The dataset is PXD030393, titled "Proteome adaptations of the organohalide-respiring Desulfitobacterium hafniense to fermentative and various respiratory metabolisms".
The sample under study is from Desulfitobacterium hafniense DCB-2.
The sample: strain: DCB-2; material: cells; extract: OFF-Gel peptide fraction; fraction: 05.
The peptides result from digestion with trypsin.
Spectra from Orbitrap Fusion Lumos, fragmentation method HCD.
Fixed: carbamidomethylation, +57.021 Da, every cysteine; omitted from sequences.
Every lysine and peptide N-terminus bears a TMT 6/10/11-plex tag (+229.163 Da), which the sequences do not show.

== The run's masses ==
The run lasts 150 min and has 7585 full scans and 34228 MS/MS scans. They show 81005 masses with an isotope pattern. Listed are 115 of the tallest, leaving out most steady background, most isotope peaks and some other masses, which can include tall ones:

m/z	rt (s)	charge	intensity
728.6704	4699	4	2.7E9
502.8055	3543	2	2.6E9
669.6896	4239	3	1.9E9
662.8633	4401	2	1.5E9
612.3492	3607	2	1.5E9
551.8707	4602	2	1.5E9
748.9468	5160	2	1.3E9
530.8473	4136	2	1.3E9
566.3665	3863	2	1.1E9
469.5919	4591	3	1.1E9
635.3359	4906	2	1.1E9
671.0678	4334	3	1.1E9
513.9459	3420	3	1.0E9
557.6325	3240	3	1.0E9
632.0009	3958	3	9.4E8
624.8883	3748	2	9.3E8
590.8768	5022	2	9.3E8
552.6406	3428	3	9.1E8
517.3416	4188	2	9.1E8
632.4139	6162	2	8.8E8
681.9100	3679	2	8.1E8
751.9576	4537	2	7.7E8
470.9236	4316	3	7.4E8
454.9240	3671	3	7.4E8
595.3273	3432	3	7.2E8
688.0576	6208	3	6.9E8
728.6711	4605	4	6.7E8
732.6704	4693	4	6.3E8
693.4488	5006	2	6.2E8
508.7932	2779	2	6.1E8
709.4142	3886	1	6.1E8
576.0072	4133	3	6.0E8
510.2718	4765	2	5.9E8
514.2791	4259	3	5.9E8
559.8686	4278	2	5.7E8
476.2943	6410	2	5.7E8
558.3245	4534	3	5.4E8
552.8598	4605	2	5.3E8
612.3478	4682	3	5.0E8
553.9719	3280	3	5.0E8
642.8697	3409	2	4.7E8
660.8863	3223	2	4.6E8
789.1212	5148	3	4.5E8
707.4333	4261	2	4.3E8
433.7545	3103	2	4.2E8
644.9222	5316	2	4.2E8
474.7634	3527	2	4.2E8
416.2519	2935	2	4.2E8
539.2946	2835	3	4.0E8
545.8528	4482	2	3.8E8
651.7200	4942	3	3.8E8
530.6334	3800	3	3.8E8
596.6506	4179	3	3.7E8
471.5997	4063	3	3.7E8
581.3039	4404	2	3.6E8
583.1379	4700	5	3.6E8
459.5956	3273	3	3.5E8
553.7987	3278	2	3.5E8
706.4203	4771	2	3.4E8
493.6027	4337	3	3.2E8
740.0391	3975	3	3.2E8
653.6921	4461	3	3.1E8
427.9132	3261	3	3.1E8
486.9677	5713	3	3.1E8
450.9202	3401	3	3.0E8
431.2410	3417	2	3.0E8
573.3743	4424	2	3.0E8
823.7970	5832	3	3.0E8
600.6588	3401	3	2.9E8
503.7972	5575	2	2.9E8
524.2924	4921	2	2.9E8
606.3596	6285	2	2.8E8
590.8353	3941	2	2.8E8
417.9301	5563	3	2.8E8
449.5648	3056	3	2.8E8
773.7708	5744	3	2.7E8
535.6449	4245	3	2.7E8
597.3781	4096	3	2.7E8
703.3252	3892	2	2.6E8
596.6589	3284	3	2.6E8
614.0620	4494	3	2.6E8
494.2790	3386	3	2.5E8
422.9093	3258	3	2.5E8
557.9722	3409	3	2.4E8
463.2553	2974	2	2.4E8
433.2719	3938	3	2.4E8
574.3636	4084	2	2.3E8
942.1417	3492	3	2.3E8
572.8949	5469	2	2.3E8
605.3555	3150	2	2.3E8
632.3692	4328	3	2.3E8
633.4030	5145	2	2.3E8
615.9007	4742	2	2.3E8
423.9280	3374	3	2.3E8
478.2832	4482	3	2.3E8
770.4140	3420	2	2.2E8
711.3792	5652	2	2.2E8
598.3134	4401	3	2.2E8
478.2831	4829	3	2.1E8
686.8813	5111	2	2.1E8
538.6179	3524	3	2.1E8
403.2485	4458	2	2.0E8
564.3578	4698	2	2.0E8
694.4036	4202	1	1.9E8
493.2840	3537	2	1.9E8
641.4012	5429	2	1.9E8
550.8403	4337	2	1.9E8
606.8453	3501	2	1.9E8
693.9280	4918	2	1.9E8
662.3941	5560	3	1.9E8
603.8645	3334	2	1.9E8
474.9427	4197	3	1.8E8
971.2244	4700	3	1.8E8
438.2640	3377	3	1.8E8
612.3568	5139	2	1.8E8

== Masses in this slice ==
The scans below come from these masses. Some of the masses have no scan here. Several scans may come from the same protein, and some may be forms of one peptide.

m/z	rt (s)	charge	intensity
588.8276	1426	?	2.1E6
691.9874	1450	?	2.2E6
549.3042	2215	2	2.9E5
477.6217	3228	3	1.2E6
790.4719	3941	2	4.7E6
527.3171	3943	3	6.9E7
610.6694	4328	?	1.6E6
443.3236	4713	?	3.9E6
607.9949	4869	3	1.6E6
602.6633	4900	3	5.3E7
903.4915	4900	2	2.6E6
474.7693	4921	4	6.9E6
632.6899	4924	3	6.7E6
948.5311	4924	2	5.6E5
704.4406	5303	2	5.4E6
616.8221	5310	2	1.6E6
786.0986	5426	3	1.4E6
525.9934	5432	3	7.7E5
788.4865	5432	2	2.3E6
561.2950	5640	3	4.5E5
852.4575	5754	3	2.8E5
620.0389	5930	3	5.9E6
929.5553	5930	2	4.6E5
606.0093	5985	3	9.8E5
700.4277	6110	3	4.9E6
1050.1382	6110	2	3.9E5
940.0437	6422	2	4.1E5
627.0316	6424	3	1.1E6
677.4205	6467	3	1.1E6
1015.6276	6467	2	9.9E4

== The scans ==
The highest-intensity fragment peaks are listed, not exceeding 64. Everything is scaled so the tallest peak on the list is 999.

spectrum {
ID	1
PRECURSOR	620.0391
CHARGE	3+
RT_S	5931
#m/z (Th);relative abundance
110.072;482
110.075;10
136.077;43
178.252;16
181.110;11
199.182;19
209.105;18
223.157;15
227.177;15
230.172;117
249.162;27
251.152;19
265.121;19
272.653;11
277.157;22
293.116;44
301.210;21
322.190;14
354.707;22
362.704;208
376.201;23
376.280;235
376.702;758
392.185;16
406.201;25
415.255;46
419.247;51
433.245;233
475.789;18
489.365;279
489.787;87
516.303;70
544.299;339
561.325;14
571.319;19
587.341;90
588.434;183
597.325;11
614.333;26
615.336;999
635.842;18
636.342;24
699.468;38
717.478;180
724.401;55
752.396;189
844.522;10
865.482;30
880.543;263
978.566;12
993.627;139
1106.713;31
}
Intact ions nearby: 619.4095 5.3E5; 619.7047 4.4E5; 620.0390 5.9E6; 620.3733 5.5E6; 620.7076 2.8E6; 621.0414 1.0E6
Identified fragments:
y1 376.280
y2 489.365
y3 588.434
y4 717.478
y5 880.543
y6 993.627
y7 1106.713
b1 301.210
b2 415.255
b3 544.299
b4 615.336
b5 752.396
b5++ 376.702
b6 865.482
b6++ 433.245
b7 978.566
b7++ 489.787
b8++ 571.319
b9++ 635.842
y4-H2O 699.468
b4-H2O 597.325
a3 516.303
a4 587.341
a5 724.401
internal AH-CO 181.110
internal LL-CO 199.182
internal AH 209.105
internal HL-CO 223.157
internal LL 227.177
internal LY-CO 249.162
internal HL 251.152
internal YE-CO 265.121
internal LY 277.157
internal YE 293.116
internal AHL 322.190
internal YEV 392.185
internal LYE 406.201
H immonium 110.072
Y immonium 136.077
whole tag 230.172
b9++ iso1 636.342
Candidate sequences:
- ANEAHLLYEVLK | 99%
Protein: RQC P-site tRNA stabilizing factor (rqcP, B8FZC2)

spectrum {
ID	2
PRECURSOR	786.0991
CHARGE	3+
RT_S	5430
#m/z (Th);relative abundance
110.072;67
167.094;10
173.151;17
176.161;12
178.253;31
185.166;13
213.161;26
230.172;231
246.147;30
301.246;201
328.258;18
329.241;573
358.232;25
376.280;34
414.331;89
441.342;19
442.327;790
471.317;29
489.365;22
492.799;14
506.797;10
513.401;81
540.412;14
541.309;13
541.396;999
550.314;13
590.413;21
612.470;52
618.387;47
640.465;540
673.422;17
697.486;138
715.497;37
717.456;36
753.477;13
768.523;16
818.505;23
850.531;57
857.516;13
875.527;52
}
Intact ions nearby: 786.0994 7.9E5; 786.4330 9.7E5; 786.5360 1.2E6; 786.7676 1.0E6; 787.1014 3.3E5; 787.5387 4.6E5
Identified fragments:
y1 376.280
y2 489.365
y3 590.413
y4 753.477
y5 850.531
b1 358.232
b2 471.317
b3 618.387
b4 717.456
b5 818.505
b6 875.527
b7++ 506.797
b8++ 550.314
b6-H2O 857.516
b8-H2O++ 541.309
H immonium 110.072
whole tag 230.172
Candidate sequences:
- QIFVTGHSEYDPYTLK | 90%
Protein: Homoserine O-acetyltransferase (metAA, B8FWT4)

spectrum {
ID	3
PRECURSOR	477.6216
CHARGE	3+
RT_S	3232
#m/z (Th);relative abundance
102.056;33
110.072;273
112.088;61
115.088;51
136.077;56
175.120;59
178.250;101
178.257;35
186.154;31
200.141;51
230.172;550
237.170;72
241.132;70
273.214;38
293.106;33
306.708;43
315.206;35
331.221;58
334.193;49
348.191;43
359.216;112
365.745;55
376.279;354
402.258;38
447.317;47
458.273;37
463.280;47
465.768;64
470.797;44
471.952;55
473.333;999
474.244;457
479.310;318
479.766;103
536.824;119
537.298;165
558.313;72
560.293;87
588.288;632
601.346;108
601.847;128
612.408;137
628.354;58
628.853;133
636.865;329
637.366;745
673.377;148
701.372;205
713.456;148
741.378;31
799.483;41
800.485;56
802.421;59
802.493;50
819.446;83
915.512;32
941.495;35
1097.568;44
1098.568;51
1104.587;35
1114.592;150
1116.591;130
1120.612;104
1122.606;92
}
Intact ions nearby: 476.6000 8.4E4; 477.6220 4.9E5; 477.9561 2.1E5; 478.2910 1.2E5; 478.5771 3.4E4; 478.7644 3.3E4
Identified fragments:
y1 376.279
y2 473.333
y2++ 237.170
y4++ 365.745
y6++ 479.310
y7++ 536.824
b1 359.216
b2 474.244
b3 588.288
b4 701.372
b5 802.421
b6++ 479.766
y3-NH3 612.408
y3-NH3++ 306.708
y4-NH3 713.456
y6-NH3++ 470.797
b6-NH3 941.495
a1 331.221
a3 560.293
a4 673.377
E immonium 102.056
R-NH3 immonium 112.088
whole tag 230.172
Candidate sequences:
- EDNITRPK | 99%
Protein: NMT1/THI5 like domain protein (Dhaf_0878, B8FX55)

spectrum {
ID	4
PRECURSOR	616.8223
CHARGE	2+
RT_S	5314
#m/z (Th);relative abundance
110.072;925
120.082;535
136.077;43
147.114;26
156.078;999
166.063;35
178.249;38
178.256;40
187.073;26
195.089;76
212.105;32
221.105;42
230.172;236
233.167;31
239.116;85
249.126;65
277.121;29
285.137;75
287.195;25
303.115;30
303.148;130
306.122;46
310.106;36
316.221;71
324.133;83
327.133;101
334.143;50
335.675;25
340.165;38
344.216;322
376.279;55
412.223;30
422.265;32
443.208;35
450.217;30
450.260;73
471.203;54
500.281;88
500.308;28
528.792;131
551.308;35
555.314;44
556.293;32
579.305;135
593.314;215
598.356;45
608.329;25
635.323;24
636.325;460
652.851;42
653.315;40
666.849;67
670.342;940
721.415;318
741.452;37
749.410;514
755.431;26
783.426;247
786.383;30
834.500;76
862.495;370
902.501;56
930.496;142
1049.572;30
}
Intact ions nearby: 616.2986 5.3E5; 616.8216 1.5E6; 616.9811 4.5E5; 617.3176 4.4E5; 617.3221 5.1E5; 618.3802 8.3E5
Identified fragments:
y1 156.078
y2 303.148
y3 450.217
b1 344.216
b3 555.314
b4 670.342
b5 783.426
b6 930.496
y2-H2O 285.137
b4-NH3 653.315
a1 316.221
a5 755.431
a6 902.501
internal PN 212.105
internal PND 327.133
H immonium 110.072
F immonium 120.082
whole tag 230.172
Candidate sequences:
- NPNDIFFH | 99%
Protein: Abortive phage infection protein C-terminal domain-containing protein (Dhaf_2826, B8FXD1)

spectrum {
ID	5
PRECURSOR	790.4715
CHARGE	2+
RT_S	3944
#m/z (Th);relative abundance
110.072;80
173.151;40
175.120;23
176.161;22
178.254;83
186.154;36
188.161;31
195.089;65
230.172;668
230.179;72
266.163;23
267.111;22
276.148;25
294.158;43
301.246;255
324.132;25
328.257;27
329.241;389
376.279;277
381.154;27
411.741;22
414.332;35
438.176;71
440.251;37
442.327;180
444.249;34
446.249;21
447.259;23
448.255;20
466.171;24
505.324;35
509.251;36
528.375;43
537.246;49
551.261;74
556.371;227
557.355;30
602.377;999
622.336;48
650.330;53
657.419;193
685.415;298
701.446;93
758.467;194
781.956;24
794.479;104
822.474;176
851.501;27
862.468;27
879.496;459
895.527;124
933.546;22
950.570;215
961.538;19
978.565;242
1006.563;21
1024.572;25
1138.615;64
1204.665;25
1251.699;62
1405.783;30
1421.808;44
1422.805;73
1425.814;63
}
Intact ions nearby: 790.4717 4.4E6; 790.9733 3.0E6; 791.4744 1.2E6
Identified fragments:
y1 376.279
y2 505.324
y3 602.377
y4 701.446
y5 758.467
y6 895.527
y7 1024.572
y8 1138.615
y9 1251.699
b1 329.241
b2 442.327
b3 556.371
b4 685.415
b5 822.474
b5++ 411.741
b6 879.496
b6++ 440.251
b7 978.565
b9 1204.665
y7-H2O 1006.563
b6-NH3 862.468
b7-NH3 961.538
a1 301.246
a2 414.332
a3 528.375
a4 657.419
a5 794.479
a6 851.501
a7 950.570
parent-NH3++ 781.956
internal HG 195.089
internal EH 267.111
internal HGV 294.158
internal EHG 324.132
internal NEH 381.154
internal NEHG 438.176
H immonium 110.072
whole tag 230.172
Candidate sequences:
- VINEHGVPEK | 99%
Protein: 4Fe-4S ferredoxin iron-sulfur binding domain protein (Dhaf_1510, B8FP37)

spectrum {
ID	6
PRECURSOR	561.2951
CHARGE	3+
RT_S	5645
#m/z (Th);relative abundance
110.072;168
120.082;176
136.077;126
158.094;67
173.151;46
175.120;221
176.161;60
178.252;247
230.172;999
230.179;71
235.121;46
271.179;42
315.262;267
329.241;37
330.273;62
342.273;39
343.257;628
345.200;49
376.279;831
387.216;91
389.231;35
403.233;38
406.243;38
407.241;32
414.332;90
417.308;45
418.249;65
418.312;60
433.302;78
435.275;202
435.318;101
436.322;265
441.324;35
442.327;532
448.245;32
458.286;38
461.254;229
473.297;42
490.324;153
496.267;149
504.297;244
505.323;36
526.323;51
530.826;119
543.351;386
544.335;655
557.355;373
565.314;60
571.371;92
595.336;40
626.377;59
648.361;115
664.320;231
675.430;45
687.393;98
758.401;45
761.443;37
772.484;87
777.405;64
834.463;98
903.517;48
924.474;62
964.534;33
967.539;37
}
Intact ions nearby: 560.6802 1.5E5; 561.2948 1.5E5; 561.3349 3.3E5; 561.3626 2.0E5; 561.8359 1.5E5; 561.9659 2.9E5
Identified fragments:
y1 175.120
y4 496.267
y5 595.336
y6 758.401
b4 664.320
b5 777.405
b6 924.474
y1-NH3 158.094
H immonium 110.072
F immonium 120.082
Y immonium 136.077
whole tag 230.172
Candidate sequences:
- GFDDIFYVPHSR | 90%
Protein: Homoserine O-acetyltransferase (metAA, B8FWT4)

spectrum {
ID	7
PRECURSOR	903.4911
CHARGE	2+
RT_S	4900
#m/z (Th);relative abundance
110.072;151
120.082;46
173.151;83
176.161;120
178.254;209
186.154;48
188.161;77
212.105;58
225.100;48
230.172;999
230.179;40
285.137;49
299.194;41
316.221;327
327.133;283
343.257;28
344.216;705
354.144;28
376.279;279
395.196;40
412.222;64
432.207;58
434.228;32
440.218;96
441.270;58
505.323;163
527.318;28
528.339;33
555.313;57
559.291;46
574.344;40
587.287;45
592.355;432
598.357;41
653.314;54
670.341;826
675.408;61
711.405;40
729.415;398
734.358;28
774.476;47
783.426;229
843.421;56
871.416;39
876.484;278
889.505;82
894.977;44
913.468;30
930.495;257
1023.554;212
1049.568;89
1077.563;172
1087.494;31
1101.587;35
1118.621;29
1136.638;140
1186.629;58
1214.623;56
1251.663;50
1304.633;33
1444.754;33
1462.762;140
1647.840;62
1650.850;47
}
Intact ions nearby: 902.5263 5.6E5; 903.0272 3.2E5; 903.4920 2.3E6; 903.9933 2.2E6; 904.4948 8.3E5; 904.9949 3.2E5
Compared with scan 4, this peptide measures about 573.34 Da heavier. Recurring here: scan 4's b1, b3, b4, b5 and b6. Moved by the same mass: scan 4's y1 to 729.415 (y4 here), y2 to 876.484 (y5 here), y3 to 1023.554 (y6 here).
Identified fragments:
y1 376.279
y2 505.323
y3 592.355
y4 729.415
y5 876.484
y6 1023.554
y7 1136.638
y8 1251.663
y10 1462.762
b1 344.216
b2 441.270
b3 555.313
b4 670.341
b5 783.426
b6 930.495
b7 1077.563
b8 1214.623
y3-H2O 574.344
y4-H2O 711.405
y7-H2O 1118.621
y10-H2O 1444.754
b4-NH3 653.314
b6-NH3 913.468
a1 316.221
a3 527.318
a7 1049.568
a8 1186.629
parent-NH3++ 894.977
internal PN 212.105
internal HS 225.100
internal FH 285.137
internal PND 327.133
internal HSE 354.144
internal FFH 432.207
internal PNDI 440.218
internal PNDIF 587.287
internal PNDIFF 734.358
H immonium 110.072
F immonium 120.082
whole tag 230.172
Candidate sequences:
- NPNDIFFHSEK | 99%
Protein: Abortive phage infection protein C-terminal domain-containing protein (Dhaf_2826, B8FXD1)

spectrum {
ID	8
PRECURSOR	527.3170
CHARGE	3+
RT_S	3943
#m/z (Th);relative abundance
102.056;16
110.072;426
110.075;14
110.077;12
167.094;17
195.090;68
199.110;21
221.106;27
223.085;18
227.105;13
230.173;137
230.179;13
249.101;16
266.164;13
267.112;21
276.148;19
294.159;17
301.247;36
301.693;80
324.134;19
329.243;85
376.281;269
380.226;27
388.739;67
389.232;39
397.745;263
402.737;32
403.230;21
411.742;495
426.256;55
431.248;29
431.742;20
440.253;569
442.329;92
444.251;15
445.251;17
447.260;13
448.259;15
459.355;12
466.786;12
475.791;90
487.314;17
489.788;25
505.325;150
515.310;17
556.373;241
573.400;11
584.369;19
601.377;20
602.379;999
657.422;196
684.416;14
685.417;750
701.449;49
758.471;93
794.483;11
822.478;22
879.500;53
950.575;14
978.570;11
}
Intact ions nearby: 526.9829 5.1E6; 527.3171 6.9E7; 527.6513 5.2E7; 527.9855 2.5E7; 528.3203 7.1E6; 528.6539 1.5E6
The same neutral mass as scan 5, in a different charge state and at about the same time. The peaks in common include that scan's b6, b6++, b7, y1, y2, y3, y4 and y5.
Identified fragments:
y1 376.281
y2 505.325
y3 602.379
y3++ 301.693
y4 701.449
y5 758.471
b1 329.243
b2 442.329
b3 556.373
b4 685.417
b5 822.478
b5++ 411.742
b6 879.500
b6++ 440.253
b7 978.570
b7++ 489.788
y2-H2O 487.314
y3-H2O 584.369
y4-NH3 684.416
b5-H2O++ 402.737
b5-NH3++ 403.230
b6-H2O++ 431.248
b6-NH3++ 431.742
a1 301.247
a4 657.422
a5 794.483
a7 950.575
internal HG-CO 167.094
internal HG 195.090
internal PE-CO 199.110
internal PE 227.105
internal EH-H2O 249.101
internal EH 267.112
internal HGV 294.159
internal EHG 324.134
E immonium 102.056
H immonium 110.072
whole tag 230.173
Candidate sequences:
- VINEHGVPEK | 99%
Protein: 4Fe-4S ferredoxin iron-sulfur binding domain protein (Dhaf_1510, B8FP37)

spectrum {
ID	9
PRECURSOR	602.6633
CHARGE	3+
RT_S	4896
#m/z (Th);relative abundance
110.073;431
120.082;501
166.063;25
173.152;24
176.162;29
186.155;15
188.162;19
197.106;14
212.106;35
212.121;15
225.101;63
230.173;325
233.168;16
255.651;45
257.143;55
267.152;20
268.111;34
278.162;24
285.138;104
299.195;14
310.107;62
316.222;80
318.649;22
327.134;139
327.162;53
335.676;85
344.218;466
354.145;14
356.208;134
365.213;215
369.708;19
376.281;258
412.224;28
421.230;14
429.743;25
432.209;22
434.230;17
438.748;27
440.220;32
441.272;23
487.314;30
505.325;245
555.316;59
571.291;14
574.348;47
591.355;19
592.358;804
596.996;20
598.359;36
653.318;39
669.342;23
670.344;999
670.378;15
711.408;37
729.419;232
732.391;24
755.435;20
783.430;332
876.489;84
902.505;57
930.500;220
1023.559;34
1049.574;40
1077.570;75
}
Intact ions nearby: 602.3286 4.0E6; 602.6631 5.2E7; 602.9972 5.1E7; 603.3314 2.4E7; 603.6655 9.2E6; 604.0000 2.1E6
Same neutral mass as scan 7, at another charge and at about the same time. Shared peaks include scan 7's b6, b7, y1, y2, y3, y4, y5 and y6.
Identified fragments:
y1 376.281
y2 505.325
y3 592.358
y4 729.419
y4++ 365.213
y5 876.489
y5++ 438.748
y6 1023.559
b1 344.218
b2 441.272
b3 555.316
b4 670.344
b5 783.430
b6 930.500
b7 1077.570
y2-H2O 487.314
y3-H2O 574.348
y4-H2O 711.408
y4-H2O++ 356.208
y5-H2O++ 429.743
b4-NH3 653.318
a1 316.222
a5 755.435
a6 902.505
a7 1049.574
internal HS-CO 197.106
internal PN 212.106
internal HS 225.101
internal FH-CO 257.143
internal FH 285.138
internal PND 327.134
internal HSE 354.145
internal FFH 432.209
internal PNDI 440.220
H immonium 110.073
F immonium 120.082
whole tag 230.173
Candidate sequences:
- NPNDIFFHSEK | 99%
Protein: Abortive phage infection protein C-terminal domain-containing protein (Dhaf_2826, B8FXD1)

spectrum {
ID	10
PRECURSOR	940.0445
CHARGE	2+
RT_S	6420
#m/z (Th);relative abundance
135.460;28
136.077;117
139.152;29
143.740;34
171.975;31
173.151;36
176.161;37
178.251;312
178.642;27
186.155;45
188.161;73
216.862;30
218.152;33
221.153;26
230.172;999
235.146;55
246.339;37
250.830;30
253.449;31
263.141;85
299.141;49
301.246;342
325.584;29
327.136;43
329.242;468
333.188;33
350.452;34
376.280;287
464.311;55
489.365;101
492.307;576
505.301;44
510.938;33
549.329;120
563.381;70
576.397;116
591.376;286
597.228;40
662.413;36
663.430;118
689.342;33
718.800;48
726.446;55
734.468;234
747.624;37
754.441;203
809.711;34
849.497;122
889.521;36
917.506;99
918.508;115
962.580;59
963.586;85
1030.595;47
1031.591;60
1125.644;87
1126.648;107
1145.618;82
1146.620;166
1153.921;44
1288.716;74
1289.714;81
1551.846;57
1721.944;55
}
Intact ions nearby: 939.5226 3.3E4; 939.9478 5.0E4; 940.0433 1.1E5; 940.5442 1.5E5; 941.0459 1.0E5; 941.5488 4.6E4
Identified fragments:
y1 376.280
y2 489.365
y3 576.397
y4 663.430
y5 734.468
y6 849.497
y7 962.580
y8 1125.644
y9 1288.716
b1 329.242
b2 492.307
b3 591.376
b4 754.441
b5 917.506
b6 1030.595
b7 1145.618
a1 301.246
a2 464.311
a3 563.381
a4 726.446
internal YV-CO 235.146
internal YV 263.141
internal YY-CO 299.141
internal YY 327.136
Y immonium 136.077
whole tag 230.172
b5 iso1 918.508
b6 iso1 1031.591
y8 iso1 1126.648
y9 iso1 1289.714
Candidate sequences:
- VYVYYIDASSLK | 99%
Protein: Abortive phage infection protein C-terminal domain-containing protein (Dhaf_2826, B8FXD1)

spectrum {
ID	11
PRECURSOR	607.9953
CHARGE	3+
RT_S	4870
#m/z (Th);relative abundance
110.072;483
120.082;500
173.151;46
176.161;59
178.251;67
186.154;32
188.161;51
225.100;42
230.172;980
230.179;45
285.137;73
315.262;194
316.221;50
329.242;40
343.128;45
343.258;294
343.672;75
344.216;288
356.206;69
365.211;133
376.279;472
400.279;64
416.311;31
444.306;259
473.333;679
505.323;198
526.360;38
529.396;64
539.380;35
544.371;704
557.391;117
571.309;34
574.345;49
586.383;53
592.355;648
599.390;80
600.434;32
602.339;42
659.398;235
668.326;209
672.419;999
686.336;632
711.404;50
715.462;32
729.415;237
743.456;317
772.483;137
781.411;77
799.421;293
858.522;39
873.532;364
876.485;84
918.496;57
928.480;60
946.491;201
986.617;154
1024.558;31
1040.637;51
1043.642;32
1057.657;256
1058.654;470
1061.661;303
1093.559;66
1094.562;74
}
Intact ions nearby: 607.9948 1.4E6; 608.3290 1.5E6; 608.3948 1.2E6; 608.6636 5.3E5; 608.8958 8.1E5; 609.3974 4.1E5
Compared with scan 9, this peptide measures about 16.00 Da heavier. Recurring here: scan 9's b1, y1, y2, y3, y4, y4++ and y5. Moved by the same mass: that scan's b3 to 571.309, b4 to 686.336, b5 to 799.421, b6 to 946.491, b7 to 1093.559.
Identified fragments:
y1 376.279
y2 505.323
y3 592.355
y4 729.415
y4++ 365.211
y5 876.485
b1 344.216
b3 571.309
b4 686.336
b5 799.421
b6 946.491
b7 1093.559
y3-H2O 574.345
y4-H2O 711.404
y4-H2O++ 356.206
b4-H2O 668.326
b5-H2O 781.411
b6-H2O 928.480
a1 316.221
a6 918.496
internal P[Oxidation]ND 343.128
H immonium 110.072
F immonium 120.082
whole tag 230.172
b7 iso1 1094.562
Candidate sequences:
- NP[Oxidation]NDIFFHSEK | 75%
Protein: Abortive phage infection protein C-terminal domain-containing protein (Dhaf_2826, B8FXD1), if the peptide is right

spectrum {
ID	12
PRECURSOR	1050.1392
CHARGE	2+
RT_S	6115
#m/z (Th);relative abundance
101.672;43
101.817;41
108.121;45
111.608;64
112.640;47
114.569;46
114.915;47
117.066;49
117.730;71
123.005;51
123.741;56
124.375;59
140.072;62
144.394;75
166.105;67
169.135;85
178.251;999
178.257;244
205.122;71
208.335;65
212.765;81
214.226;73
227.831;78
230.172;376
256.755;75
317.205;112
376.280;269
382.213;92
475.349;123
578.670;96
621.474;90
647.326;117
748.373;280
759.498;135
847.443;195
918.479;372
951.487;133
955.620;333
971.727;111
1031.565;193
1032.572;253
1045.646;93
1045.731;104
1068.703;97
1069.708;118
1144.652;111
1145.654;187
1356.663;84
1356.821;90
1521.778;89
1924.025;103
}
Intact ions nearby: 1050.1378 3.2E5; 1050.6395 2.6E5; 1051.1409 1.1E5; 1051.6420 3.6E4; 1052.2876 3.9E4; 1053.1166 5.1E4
Identified fragments:
y1 376.280
y2 475.349
y5 759.498
y7 955.620
y8 1068.703
b1 317.205
b4 647.326
b5 748.373
b6 847.443
b7 918.479
b8 1031.565
b9 1144.652
internal PVGQ 382.213
whole tag 230.172
y8 iso1 1069.708
Candidate sequences:
- SNSETVALLPVGQVVK | 99%
Protein: Abortive phage infection protein C-terminal domain-containing protein (Dhaf_2826, B8FXD1)

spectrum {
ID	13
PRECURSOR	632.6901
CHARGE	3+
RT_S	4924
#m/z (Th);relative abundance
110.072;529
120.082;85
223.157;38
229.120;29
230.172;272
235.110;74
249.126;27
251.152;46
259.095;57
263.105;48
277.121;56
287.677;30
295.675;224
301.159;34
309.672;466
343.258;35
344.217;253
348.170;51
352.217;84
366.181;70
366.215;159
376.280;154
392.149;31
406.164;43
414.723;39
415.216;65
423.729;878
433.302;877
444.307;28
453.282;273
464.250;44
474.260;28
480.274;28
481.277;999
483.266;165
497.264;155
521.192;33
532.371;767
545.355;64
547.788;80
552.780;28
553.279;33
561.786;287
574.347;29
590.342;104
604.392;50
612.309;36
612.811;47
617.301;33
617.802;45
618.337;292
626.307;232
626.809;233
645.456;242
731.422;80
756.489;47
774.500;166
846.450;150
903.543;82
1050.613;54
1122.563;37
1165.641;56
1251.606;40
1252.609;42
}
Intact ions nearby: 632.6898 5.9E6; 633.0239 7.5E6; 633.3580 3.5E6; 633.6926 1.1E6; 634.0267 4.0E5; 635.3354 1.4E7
Identified fragments:
y1 376.280
y2 433.302
y3 532.371
y4 645.456
y5 774.500
y6 903.543
y7 1050.613
y8 1165.641
b1 344.217
b2 481.277
b3 618.337
b3++ 309.672
b4 731.422
b4++ 366.215
b5 846.450
b5++ 423.729
b6++ 497.264
b7 1122.563
b7++ 561.786
b8 1251.606
b8++ 626.307
y5-H2O 756.489
b2-NH3 464.250
b3-NH3++ 301.159
b5-H2O++ 414.723
b5-NH3++ 415.216
b7-H2O++ 552.780
b8-H2O++ 617.301
a2 453.282
a3 590.342
internal HL-CO 223.157
internal LD 229.120
internal DF-CO 235.110
internal FE-CO 249.126
internal HL 251.152
internal EE 259.095
internal DF 263.105
internal FE 277.121
internal HLD 366.181
internal DFE 392.149
internal FEE 406.164
internal DFEE 521.192
H immonium 110.072
F immonium 120.082
whole tag 230.172
b7-H2O++ iso1 553.279
b8-H2O++ iso1 617.802
b8++ iso1 626.809
b8 iso1 1252.609
Candidate sequences:
- NHHLDFEEIVGK | 99%
Protein: Abortive phage infection protein C-terminal domain-containing protein (Dhaf_2826, B8FXD1)

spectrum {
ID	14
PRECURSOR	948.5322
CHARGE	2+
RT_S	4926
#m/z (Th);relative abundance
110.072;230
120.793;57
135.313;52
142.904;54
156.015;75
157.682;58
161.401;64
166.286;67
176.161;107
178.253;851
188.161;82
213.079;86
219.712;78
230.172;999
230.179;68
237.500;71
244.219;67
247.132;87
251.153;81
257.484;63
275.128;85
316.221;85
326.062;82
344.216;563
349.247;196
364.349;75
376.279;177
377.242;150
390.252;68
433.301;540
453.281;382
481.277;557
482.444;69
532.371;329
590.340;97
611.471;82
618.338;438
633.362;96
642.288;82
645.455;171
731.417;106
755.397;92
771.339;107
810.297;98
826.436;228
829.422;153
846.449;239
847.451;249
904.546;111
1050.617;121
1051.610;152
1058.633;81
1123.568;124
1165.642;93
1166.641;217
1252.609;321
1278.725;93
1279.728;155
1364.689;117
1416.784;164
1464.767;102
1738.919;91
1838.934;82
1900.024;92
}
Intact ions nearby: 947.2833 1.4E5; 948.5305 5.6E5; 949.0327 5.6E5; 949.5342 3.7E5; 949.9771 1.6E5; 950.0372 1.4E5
The same neutral mass as scan 13, in a different charge state and at about the same time. Recurring here: that scan's b4, b5, y1, y2, y3, y4, y7 and y8.
Identified fragments:
y1 376.279
y2 433.301
y3 532.371
y4 645.455
y7 1050.617
y8 1165.642
y9 1278.725
b1 344.216
b2 481.277
b3 618.338
b4 731.417
b5 846.449
b9 1364.689
b5-NH3 829.422
a1 316.221
a2 453.281
a3 590.340
internal HH-CO 247.132
internal HL 251.153
internal HH 275.128
H immonium 110.072
whole tag 230.172
b5 iso1 847.451
Candidate sequences:
- NHHLDFEEIVGK | 99%
Protein: Abortive phage infection protein C-terminal domain-containing protein (Dhaf_2826, B8FXD1)

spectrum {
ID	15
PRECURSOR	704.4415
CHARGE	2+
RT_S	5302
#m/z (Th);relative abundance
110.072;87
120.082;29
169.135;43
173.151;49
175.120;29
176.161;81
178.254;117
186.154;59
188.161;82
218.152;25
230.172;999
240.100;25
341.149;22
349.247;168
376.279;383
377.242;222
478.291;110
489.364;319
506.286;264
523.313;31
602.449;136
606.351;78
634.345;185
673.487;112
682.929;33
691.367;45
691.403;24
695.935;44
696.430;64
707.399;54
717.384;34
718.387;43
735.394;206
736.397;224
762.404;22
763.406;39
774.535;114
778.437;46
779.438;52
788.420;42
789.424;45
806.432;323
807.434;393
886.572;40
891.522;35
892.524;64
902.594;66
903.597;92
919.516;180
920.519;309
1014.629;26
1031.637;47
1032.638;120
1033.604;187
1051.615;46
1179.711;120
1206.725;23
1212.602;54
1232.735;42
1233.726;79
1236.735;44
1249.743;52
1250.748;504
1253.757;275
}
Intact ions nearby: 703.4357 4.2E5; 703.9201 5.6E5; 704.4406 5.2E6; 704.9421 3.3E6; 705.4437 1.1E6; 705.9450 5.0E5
Identified fragments:
y1 376.279
y2 489.364
y3 602.449
y4 673.487
y5 774.535
y6 902.594
y7 1031.637
b1 377.242
b2 506.286
b3 634.345
b4 735.394
b5 806.432
b6 919.516
b4-H2O 717.384
b5-H2O 788.420
a1 349.247
a2 478.291
a3 606.351
a4 707.399
a5 778.437
a6 891.522
F immonium 120.082
whole tag 230.172
Candidate sequences:
- FEQTAILK | 99%
Protein: Abortive phage infection protein C-terminal domain-containing protein (Dhaf_2826, B8FXD1)

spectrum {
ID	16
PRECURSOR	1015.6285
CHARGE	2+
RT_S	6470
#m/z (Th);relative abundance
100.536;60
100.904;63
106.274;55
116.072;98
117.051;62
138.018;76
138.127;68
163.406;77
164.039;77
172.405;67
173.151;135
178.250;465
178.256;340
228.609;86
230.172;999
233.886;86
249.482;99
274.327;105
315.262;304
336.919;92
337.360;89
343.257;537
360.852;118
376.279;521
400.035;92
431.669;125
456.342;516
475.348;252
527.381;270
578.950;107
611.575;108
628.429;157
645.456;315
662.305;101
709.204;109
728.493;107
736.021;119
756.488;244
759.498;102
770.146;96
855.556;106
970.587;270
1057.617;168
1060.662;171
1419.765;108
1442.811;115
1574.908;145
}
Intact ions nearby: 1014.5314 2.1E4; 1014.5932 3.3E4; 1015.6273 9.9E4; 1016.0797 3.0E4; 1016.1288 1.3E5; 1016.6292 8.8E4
Identified fragments:
y1 376.279
y2 475.348
y4 645.456
y5 759.498
y8 1060.662
y13 1574.908
b1 343.257
b2 456.342
b3 527.381
b4 628.429
b5 756.488
b6 855.556
b7 970.587
b8 1057.617
b12 1442.811
a1 315.262
a5 728.493
whole tag 230.172
Candidate sequences:
- IIATQVDSLTNGIVK | 99%
Protein: Abortive phage infection protein C-terminal domain-containing protein (Dhaf_2826, B8FXD1)

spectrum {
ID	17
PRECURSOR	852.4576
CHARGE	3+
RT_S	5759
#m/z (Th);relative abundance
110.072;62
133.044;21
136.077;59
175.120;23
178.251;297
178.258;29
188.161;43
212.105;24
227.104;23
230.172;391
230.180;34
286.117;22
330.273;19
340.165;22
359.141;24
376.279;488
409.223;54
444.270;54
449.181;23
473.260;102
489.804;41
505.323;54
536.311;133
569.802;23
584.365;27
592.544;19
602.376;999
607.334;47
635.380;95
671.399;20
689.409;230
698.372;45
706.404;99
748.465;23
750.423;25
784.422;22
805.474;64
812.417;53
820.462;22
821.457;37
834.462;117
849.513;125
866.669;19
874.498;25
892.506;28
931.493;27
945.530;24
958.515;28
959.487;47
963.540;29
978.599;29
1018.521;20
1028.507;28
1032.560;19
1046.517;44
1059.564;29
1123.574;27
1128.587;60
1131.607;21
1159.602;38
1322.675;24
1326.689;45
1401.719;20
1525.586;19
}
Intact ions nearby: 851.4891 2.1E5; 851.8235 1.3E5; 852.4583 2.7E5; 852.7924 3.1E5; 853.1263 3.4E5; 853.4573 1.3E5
Identified fragments:
y1 376.279
y2 536.311
y3 635.380
y4 748.465
y5 849.513
b2 473.260
b4 698.372
b5 812.417
b6 959.487
b7 1046.517
b8 1159.602
b9 1322.675
b7-H2O 1028.507
a5 784.422
a6 931.493
a7 1018.521
a8 1131.607
internal NNG 286.117
internal PQN 340.165
internal YNNG 449.181
C(cam) immonium 133.044
Y immonium 136.077
whole tag 230.172
Candidate sequences:
- NEPQNFSLYNNGVTIVCK | 99%
Protein: Abortive phage infection protein C-terminal domain-containing protein (Dhaf_2826, B8FXD1)

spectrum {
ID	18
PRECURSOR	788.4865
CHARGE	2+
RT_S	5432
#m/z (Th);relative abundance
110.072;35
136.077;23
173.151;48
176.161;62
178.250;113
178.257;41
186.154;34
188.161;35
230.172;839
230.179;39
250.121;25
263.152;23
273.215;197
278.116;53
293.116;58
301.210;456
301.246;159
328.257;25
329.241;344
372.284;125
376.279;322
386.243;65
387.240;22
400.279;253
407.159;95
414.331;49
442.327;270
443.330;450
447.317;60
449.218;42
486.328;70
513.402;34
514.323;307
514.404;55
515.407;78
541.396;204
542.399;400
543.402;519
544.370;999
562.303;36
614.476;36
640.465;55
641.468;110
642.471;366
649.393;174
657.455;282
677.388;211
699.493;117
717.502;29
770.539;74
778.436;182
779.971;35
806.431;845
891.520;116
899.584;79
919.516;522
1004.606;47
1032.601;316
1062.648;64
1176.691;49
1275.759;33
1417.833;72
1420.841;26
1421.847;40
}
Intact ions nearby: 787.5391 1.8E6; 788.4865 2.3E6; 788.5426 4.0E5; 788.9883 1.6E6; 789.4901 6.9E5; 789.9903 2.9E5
Identified fragments:
y1 376.279
y2 447.317
y3 544.370
y4 657.455
y5 770.539
y6 899.584
y7 1062.648
y8 1176.691
y9 1275.759
b1 301.210
b2 400.279
b3 514.323
b4 677.388
b5 806.431
b6 919.516
b7 1032.601
a1 273.215
a2 372.284
a3 486.328
a4 649.393
a5 778.436
a6 891.520
a7 1004.606
parent-NH3++ 779.971
internal NY-CO 250.121
internal NY 278.116
internal YE 293.116
internal NYE 407.159
Y immonium 136.077
whole tag 230.172
Candidate sequences:
- AVNYEILPAK | 99%
Protein: Abortive phage infection protein C-terminal domain-containing protein (Dhaf_2826, B8FXD1)

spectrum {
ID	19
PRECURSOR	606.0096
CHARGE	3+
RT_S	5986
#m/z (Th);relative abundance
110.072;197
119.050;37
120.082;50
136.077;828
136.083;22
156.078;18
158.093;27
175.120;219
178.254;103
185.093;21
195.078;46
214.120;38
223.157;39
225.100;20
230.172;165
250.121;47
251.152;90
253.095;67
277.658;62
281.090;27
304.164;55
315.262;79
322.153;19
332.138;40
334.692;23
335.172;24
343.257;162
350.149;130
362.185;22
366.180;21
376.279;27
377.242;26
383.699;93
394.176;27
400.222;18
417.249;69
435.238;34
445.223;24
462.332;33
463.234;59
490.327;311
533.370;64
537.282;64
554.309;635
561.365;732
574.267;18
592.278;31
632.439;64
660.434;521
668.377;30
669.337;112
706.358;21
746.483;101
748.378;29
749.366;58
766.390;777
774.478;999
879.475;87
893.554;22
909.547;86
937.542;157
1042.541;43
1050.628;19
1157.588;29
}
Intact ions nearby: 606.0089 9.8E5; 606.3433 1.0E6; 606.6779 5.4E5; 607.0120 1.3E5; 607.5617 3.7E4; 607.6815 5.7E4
Identified fragments:
y1 175.120
y2 304.164
y3 417.249
y4 554.309
y4++ 277.658
y5 669.337
y5++ 335.172
y6 766.390
y6++ 383.699
y7 879.475
y8 1042.541
b1 343.257
b2 490.327
b3 561.365
b4 660.434
b5 774.478
b6 937.542
b7 1050.628
y1-NH3 158.093
y3-NH3 400.222
y4-NH3 537.282
y6-H2O 748.378
y6-NH3 749.366
a1 315.262
a2 462.332
a3 533.370
a4 632.439
a5 746.483
a6 909.547
internal VN 214.120
internal HL-CO 223.157
internal DH-CO 225.100
internal HL 251.152
internal DH 253.095
internal PDH 350.149
internal DHL 366.180
internal LPDH 463.234
internal PDHLE 592.278
H immonium 110.072
F immonium 120.082
Y immonium 136.077
whole tag 230.172
Candidate sequences:
- IFAVNYLPDHLER | 99%
Protein: Glycosyl transferase family 8 (Dhaf_1294, B8G232)

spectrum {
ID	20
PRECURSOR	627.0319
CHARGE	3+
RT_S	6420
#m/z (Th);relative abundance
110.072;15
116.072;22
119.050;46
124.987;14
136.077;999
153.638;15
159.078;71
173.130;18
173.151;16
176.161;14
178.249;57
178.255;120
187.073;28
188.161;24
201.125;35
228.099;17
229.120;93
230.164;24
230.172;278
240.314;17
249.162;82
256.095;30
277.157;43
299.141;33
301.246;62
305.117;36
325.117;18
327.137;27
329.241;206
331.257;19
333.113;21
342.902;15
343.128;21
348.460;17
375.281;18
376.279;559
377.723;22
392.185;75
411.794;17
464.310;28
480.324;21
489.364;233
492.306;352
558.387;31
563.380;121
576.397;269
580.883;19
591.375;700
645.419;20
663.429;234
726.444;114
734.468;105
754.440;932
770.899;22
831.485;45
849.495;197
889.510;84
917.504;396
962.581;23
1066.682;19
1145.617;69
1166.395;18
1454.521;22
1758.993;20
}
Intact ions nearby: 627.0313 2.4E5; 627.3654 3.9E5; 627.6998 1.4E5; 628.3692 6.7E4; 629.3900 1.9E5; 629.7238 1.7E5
Same neutral mass as scan 10, in a different charge state and at about the same time. Shared peaks include scan 10's b7, y1, y2, y3, y4, y5, y6 and y7.
Identified fragments:
y1 376.279
y2 489.364
y3 576.397
y4 663.429
y5 734.468
y6 849.495
y7 962.581
b1 329.241
b2 492.306
b3 591.375
b4 754.440
b5 917.504
b7 1145.617
y3-H2O 558.387
y4-H2O 645.419
y6-H2O 831.485
a1 301.246
a2 464.310
a3 563.380
a4 726.444
a5 889.510
internal AS 159.078
internal SL-CO 173.130
internal DA 187.073
internal SL 201.125
internal ID 229.120
internal YI-CO 249.162
internal YI 277.157
internal YY-CO 299.141
internal YY 327.137
internal YID 392.185
Y immonium 136.077
whole tag 230.172
Candidate sequences:
- VYVYYIDASSLK | 99%
Protein: Abortive phage infection protein C-terminal domain-containing protein (Dhaf_2826, B8FXD1)

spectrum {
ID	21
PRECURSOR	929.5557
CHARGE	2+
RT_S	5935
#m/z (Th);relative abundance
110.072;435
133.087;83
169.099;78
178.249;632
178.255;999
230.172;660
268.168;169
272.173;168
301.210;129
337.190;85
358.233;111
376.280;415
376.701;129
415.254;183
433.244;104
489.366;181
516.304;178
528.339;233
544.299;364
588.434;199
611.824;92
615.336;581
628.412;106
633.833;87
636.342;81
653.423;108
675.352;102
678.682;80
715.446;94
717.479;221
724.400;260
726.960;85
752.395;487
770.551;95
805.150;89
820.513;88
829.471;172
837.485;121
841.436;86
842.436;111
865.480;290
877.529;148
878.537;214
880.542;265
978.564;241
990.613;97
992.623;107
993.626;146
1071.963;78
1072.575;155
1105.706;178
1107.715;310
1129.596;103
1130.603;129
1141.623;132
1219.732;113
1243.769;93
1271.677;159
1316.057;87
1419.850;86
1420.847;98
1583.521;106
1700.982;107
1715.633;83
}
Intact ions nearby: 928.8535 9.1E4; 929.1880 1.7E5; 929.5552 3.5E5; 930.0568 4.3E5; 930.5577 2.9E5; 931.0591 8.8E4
The same neutral mass as scan 1, in a different charge state and at about the same time. Recurring here: that scan's b6++, b7, y1, y2, y3, y4, y5 and y6.
Identified fragments:
y1 376.280
y2 489.366
y3 588.434
y4 717.479
y5 880.542
y6 993.626
y8 1243.769
b1 301.210
b2 415.254
b3 544.299
b4 615.336
b5 752.395
b6 865.480
b6++ 433.244
b7 978.564
b8 1141.623
a3 516.304
a5 724.400
a6 837.485
H immonium 110.072
whole tag 230.172
Candidate sequences:
- ANEAHLLYEVLK | 99%
Protein: RQC P-site tRNA stabilizing factor (rqcP, B8FZC2)
Probably co-isolated: QGIVSDQNGHTSLDILGPAPAVIPR [z=3] - y2 272.173, b3 528.339, y8 820.513, b6 829.471, y9 877.529, y10 990.613

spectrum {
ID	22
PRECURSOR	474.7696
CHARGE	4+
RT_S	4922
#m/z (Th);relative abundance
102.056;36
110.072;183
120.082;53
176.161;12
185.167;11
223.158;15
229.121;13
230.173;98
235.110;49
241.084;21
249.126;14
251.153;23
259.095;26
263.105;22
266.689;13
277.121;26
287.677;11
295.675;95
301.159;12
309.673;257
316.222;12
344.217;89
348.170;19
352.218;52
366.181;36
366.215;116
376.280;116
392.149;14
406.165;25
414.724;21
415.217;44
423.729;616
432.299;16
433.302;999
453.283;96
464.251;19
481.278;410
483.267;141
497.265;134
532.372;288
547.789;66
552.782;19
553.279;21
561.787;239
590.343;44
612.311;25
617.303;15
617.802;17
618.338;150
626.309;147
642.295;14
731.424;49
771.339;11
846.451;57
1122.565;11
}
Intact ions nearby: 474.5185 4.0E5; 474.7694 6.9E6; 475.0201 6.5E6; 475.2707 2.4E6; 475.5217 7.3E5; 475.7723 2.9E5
Same neutral mass as scan 14, at another charge and at about the same time. The peaks in common include scan 14's b1, b2, b3, b4, b5, y1, y2 and y3.
Identified fragments:
y1 376.280
y2 433.302
y3 532.372
y3++ 266.689
b1 344.217
b2 481.278
b3 618.338
b3++ 309.673
b4 731.424
b4++ 366.215
b5 846.451
b5++ 423.729
b6++ 497.265
b7 1122.565
b7++ 561.787
b8++ 626.309
b2-NH3 464.251
b3-NH3++ 301.159
b5-H2O++ 414.724
b5-NH3++ 415.217
b7-H2O++ 552.782
b7-NH3++ 553.279
b8-H2O++ 617.303
a1 316.222
a2 453.283
a3 590.343
internal HL-CO 223.158
internal LD 229.121
internal DF-CO 235.110
internal EE-H2O 241.084
internal FE-CO 249.126
internal HL 251.153
internal EE 259.095
internal DF 263.105
internal FE 277.121
internal HLD 366.181
internal DFE 392.149
internal FEE 406.165
E immonium 102.056
H immonium 110.072
F immonium 120.082
whole tag 230.173
b8-H2O++ iso1 617.802
Candidate sequences:
- NHHLDFEEIVGK | 99%
Protein: Abortive phage infection protein C-terminal domain-containing protein (Dhaf_2826, B8FXD1)

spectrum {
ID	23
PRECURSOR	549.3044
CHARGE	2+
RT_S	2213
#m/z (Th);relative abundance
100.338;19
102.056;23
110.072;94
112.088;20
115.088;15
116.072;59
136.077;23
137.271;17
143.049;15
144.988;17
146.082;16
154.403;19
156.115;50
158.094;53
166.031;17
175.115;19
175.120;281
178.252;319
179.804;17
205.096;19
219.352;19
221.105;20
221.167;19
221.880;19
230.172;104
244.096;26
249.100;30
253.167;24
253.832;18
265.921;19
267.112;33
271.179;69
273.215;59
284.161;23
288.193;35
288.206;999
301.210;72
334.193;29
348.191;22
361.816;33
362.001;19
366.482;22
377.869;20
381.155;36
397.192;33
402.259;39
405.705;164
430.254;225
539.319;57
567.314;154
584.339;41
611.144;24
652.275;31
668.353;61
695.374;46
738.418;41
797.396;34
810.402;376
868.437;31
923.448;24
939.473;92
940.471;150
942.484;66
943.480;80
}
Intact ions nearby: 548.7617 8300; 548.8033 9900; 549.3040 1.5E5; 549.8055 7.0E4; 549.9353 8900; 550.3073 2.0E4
Identified fragments:
y1 175.120
y2 288.206
y5 668.353
y6 797.396
b1 301.210
b2 430.254
b3 567.314
b4 695.374
b4++ 348.191
b5 810.402
b5++ 405.705
y1-NH3 158.094
y2-NH3 271.179
b5-NH3++ 397.192
a1 273.215
a2 402.259
a3 539.319
internal QD 244.096
internal EH-H2O 249.100
internal EH 267.112
internal HQD 381.155
E immonium 102.056
H immonium 110.072
R-NH3 immonium 112.088
whole tag 230.172
Candidate sequences:
- AEHQDIR | 98%
Protein: Homoserine O-acetyltransferase (metAA, B8FWT4)

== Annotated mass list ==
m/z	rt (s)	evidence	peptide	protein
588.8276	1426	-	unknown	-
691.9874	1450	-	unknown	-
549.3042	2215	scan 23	AEHQDIR	metAA
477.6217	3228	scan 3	EDNITRPK	NMT1/THI5 like domain protein (B8FX55)
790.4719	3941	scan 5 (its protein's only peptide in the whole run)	VINEHGVPEK	4Fe-4S ferredoxin iron-sulfur binding domain protein (B8FP37) (rests on one peptide)
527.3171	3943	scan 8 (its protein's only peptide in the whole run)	VINEHGVPEK	4Fe-4S ferredoxin iron-sulfur binding domain protein (B8FP37) (rests on one peptide)
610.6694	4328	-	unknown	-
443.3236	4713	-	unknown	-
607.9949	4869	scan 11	NP[Oxidation]NDIFFHSEK (uncertain)	Abortive phage infection protein C-terminal domain-containing protein (B8FXD1), if the peptide is right
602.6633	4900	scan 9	NPNDIFFHSEK	Abortive phage infection protein C-terminal domain-containing protein (B8FXD1)
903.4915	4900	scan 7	NPNDIFFHSEK	Abortive phage infection protein C-terminal domain-containing protein (B8FXD1)
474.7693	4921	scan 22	NHHLDFEEIVGK	Abortive phage infection protein C-terminal domain-containing protein (B8FXD1)
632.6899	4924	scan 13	NHHLDFEEIVGK	Abortive phage infection protein C-terminal domain-containing protein (B8FXD1)
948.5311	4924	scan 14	NHHLDFEEIVGK	Abortive phage infection protein C-terminal domain-containing protein (B8FXD1)
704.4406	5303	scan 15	FEQTAILK	Abortive phage infection protein C-terminal domain-containing protein (B8FXD1)
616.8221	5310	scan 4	NPNDIFFH	Abortive phage infection protein C-terminal domain-containing protein (B8FXD1)
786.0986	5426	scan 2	QIFVTGHSEYDPYTLK	metAA
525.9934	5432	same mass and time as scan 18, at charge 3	AVNYEILPAK	Abortive phage infection protein C-terminal domain-containing protein (B8FXD1)
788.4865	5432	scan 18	AVNYEILPAK	Abortive phage infection protein C-terminal domain-containing protein (B8FXD1)
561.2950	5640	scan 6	GFDDIFYVPHSR	metAA
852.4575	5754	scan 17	NEPQNFSLYNNGVTIVCK	Abortive phage infection protein C-terminal domain-containing protein (B8FXD1)
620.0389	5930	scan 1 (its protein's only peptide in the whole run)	ANEAHLLYEVLK	rqcP (rests on one peptide)
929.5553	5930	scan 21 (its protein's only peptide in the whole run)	ANEAHLLYEVLK	rqcP (rests on one peptide)
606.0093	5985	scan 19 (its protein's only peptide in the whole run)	IFAVNYLPDHLER	Glycosyl transferase family 8 (B8G232) (rests on one peptide)
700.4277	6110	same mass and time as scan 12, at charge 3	SNSETVALLPVGQVVK	Abortive phage infection protein C-terminal domain-containing protein (B8FXD1)
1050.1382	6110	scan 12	SNSETVALLPVGQVVK	Abortive phage infection protein C-terminal domain-containing protein (B8FXD1)
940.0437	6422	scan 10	VYVYYIDASSLK	Abortive phage infection protein C-terminal domain-containing protein (B8FXD1)
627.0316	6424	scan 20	VYVYYIDASSLK	Abortive phage infection protein C-terminal domain-containing protein (B8FXD1)
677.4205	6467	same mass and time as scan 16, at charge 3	IIATQVDSLTNGIVK	Abortive phage infection protein C-terminal domain-containing protein (B8FXD1)
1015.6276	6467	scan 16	IIATQVDSLTNGIVK	Abortive phage infection protein C-terminal domain-containing protein (B8FXD1)

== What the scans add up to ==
- Scans 2, 6 and 23: 3 peptides of Homoserine O-acetyltransferase (metAA, B8FWT4). These scans cover residues 28-34, 182-193 and 229-244 of its 307 residues.
- Scans 4, 7, 9, 10, 12, 13, 14, 15, 16, 17, 18, 20 and 22: 9 peptides of Abortive phage infection protein C-terminal domain-containing protein (Dhaf_2826, B8FXD1). These scans cover residues 108-115, 197-208, 288-305, 350-364, 581-596 and 612-644 of its 659 residues. Scan 11 may belong here too.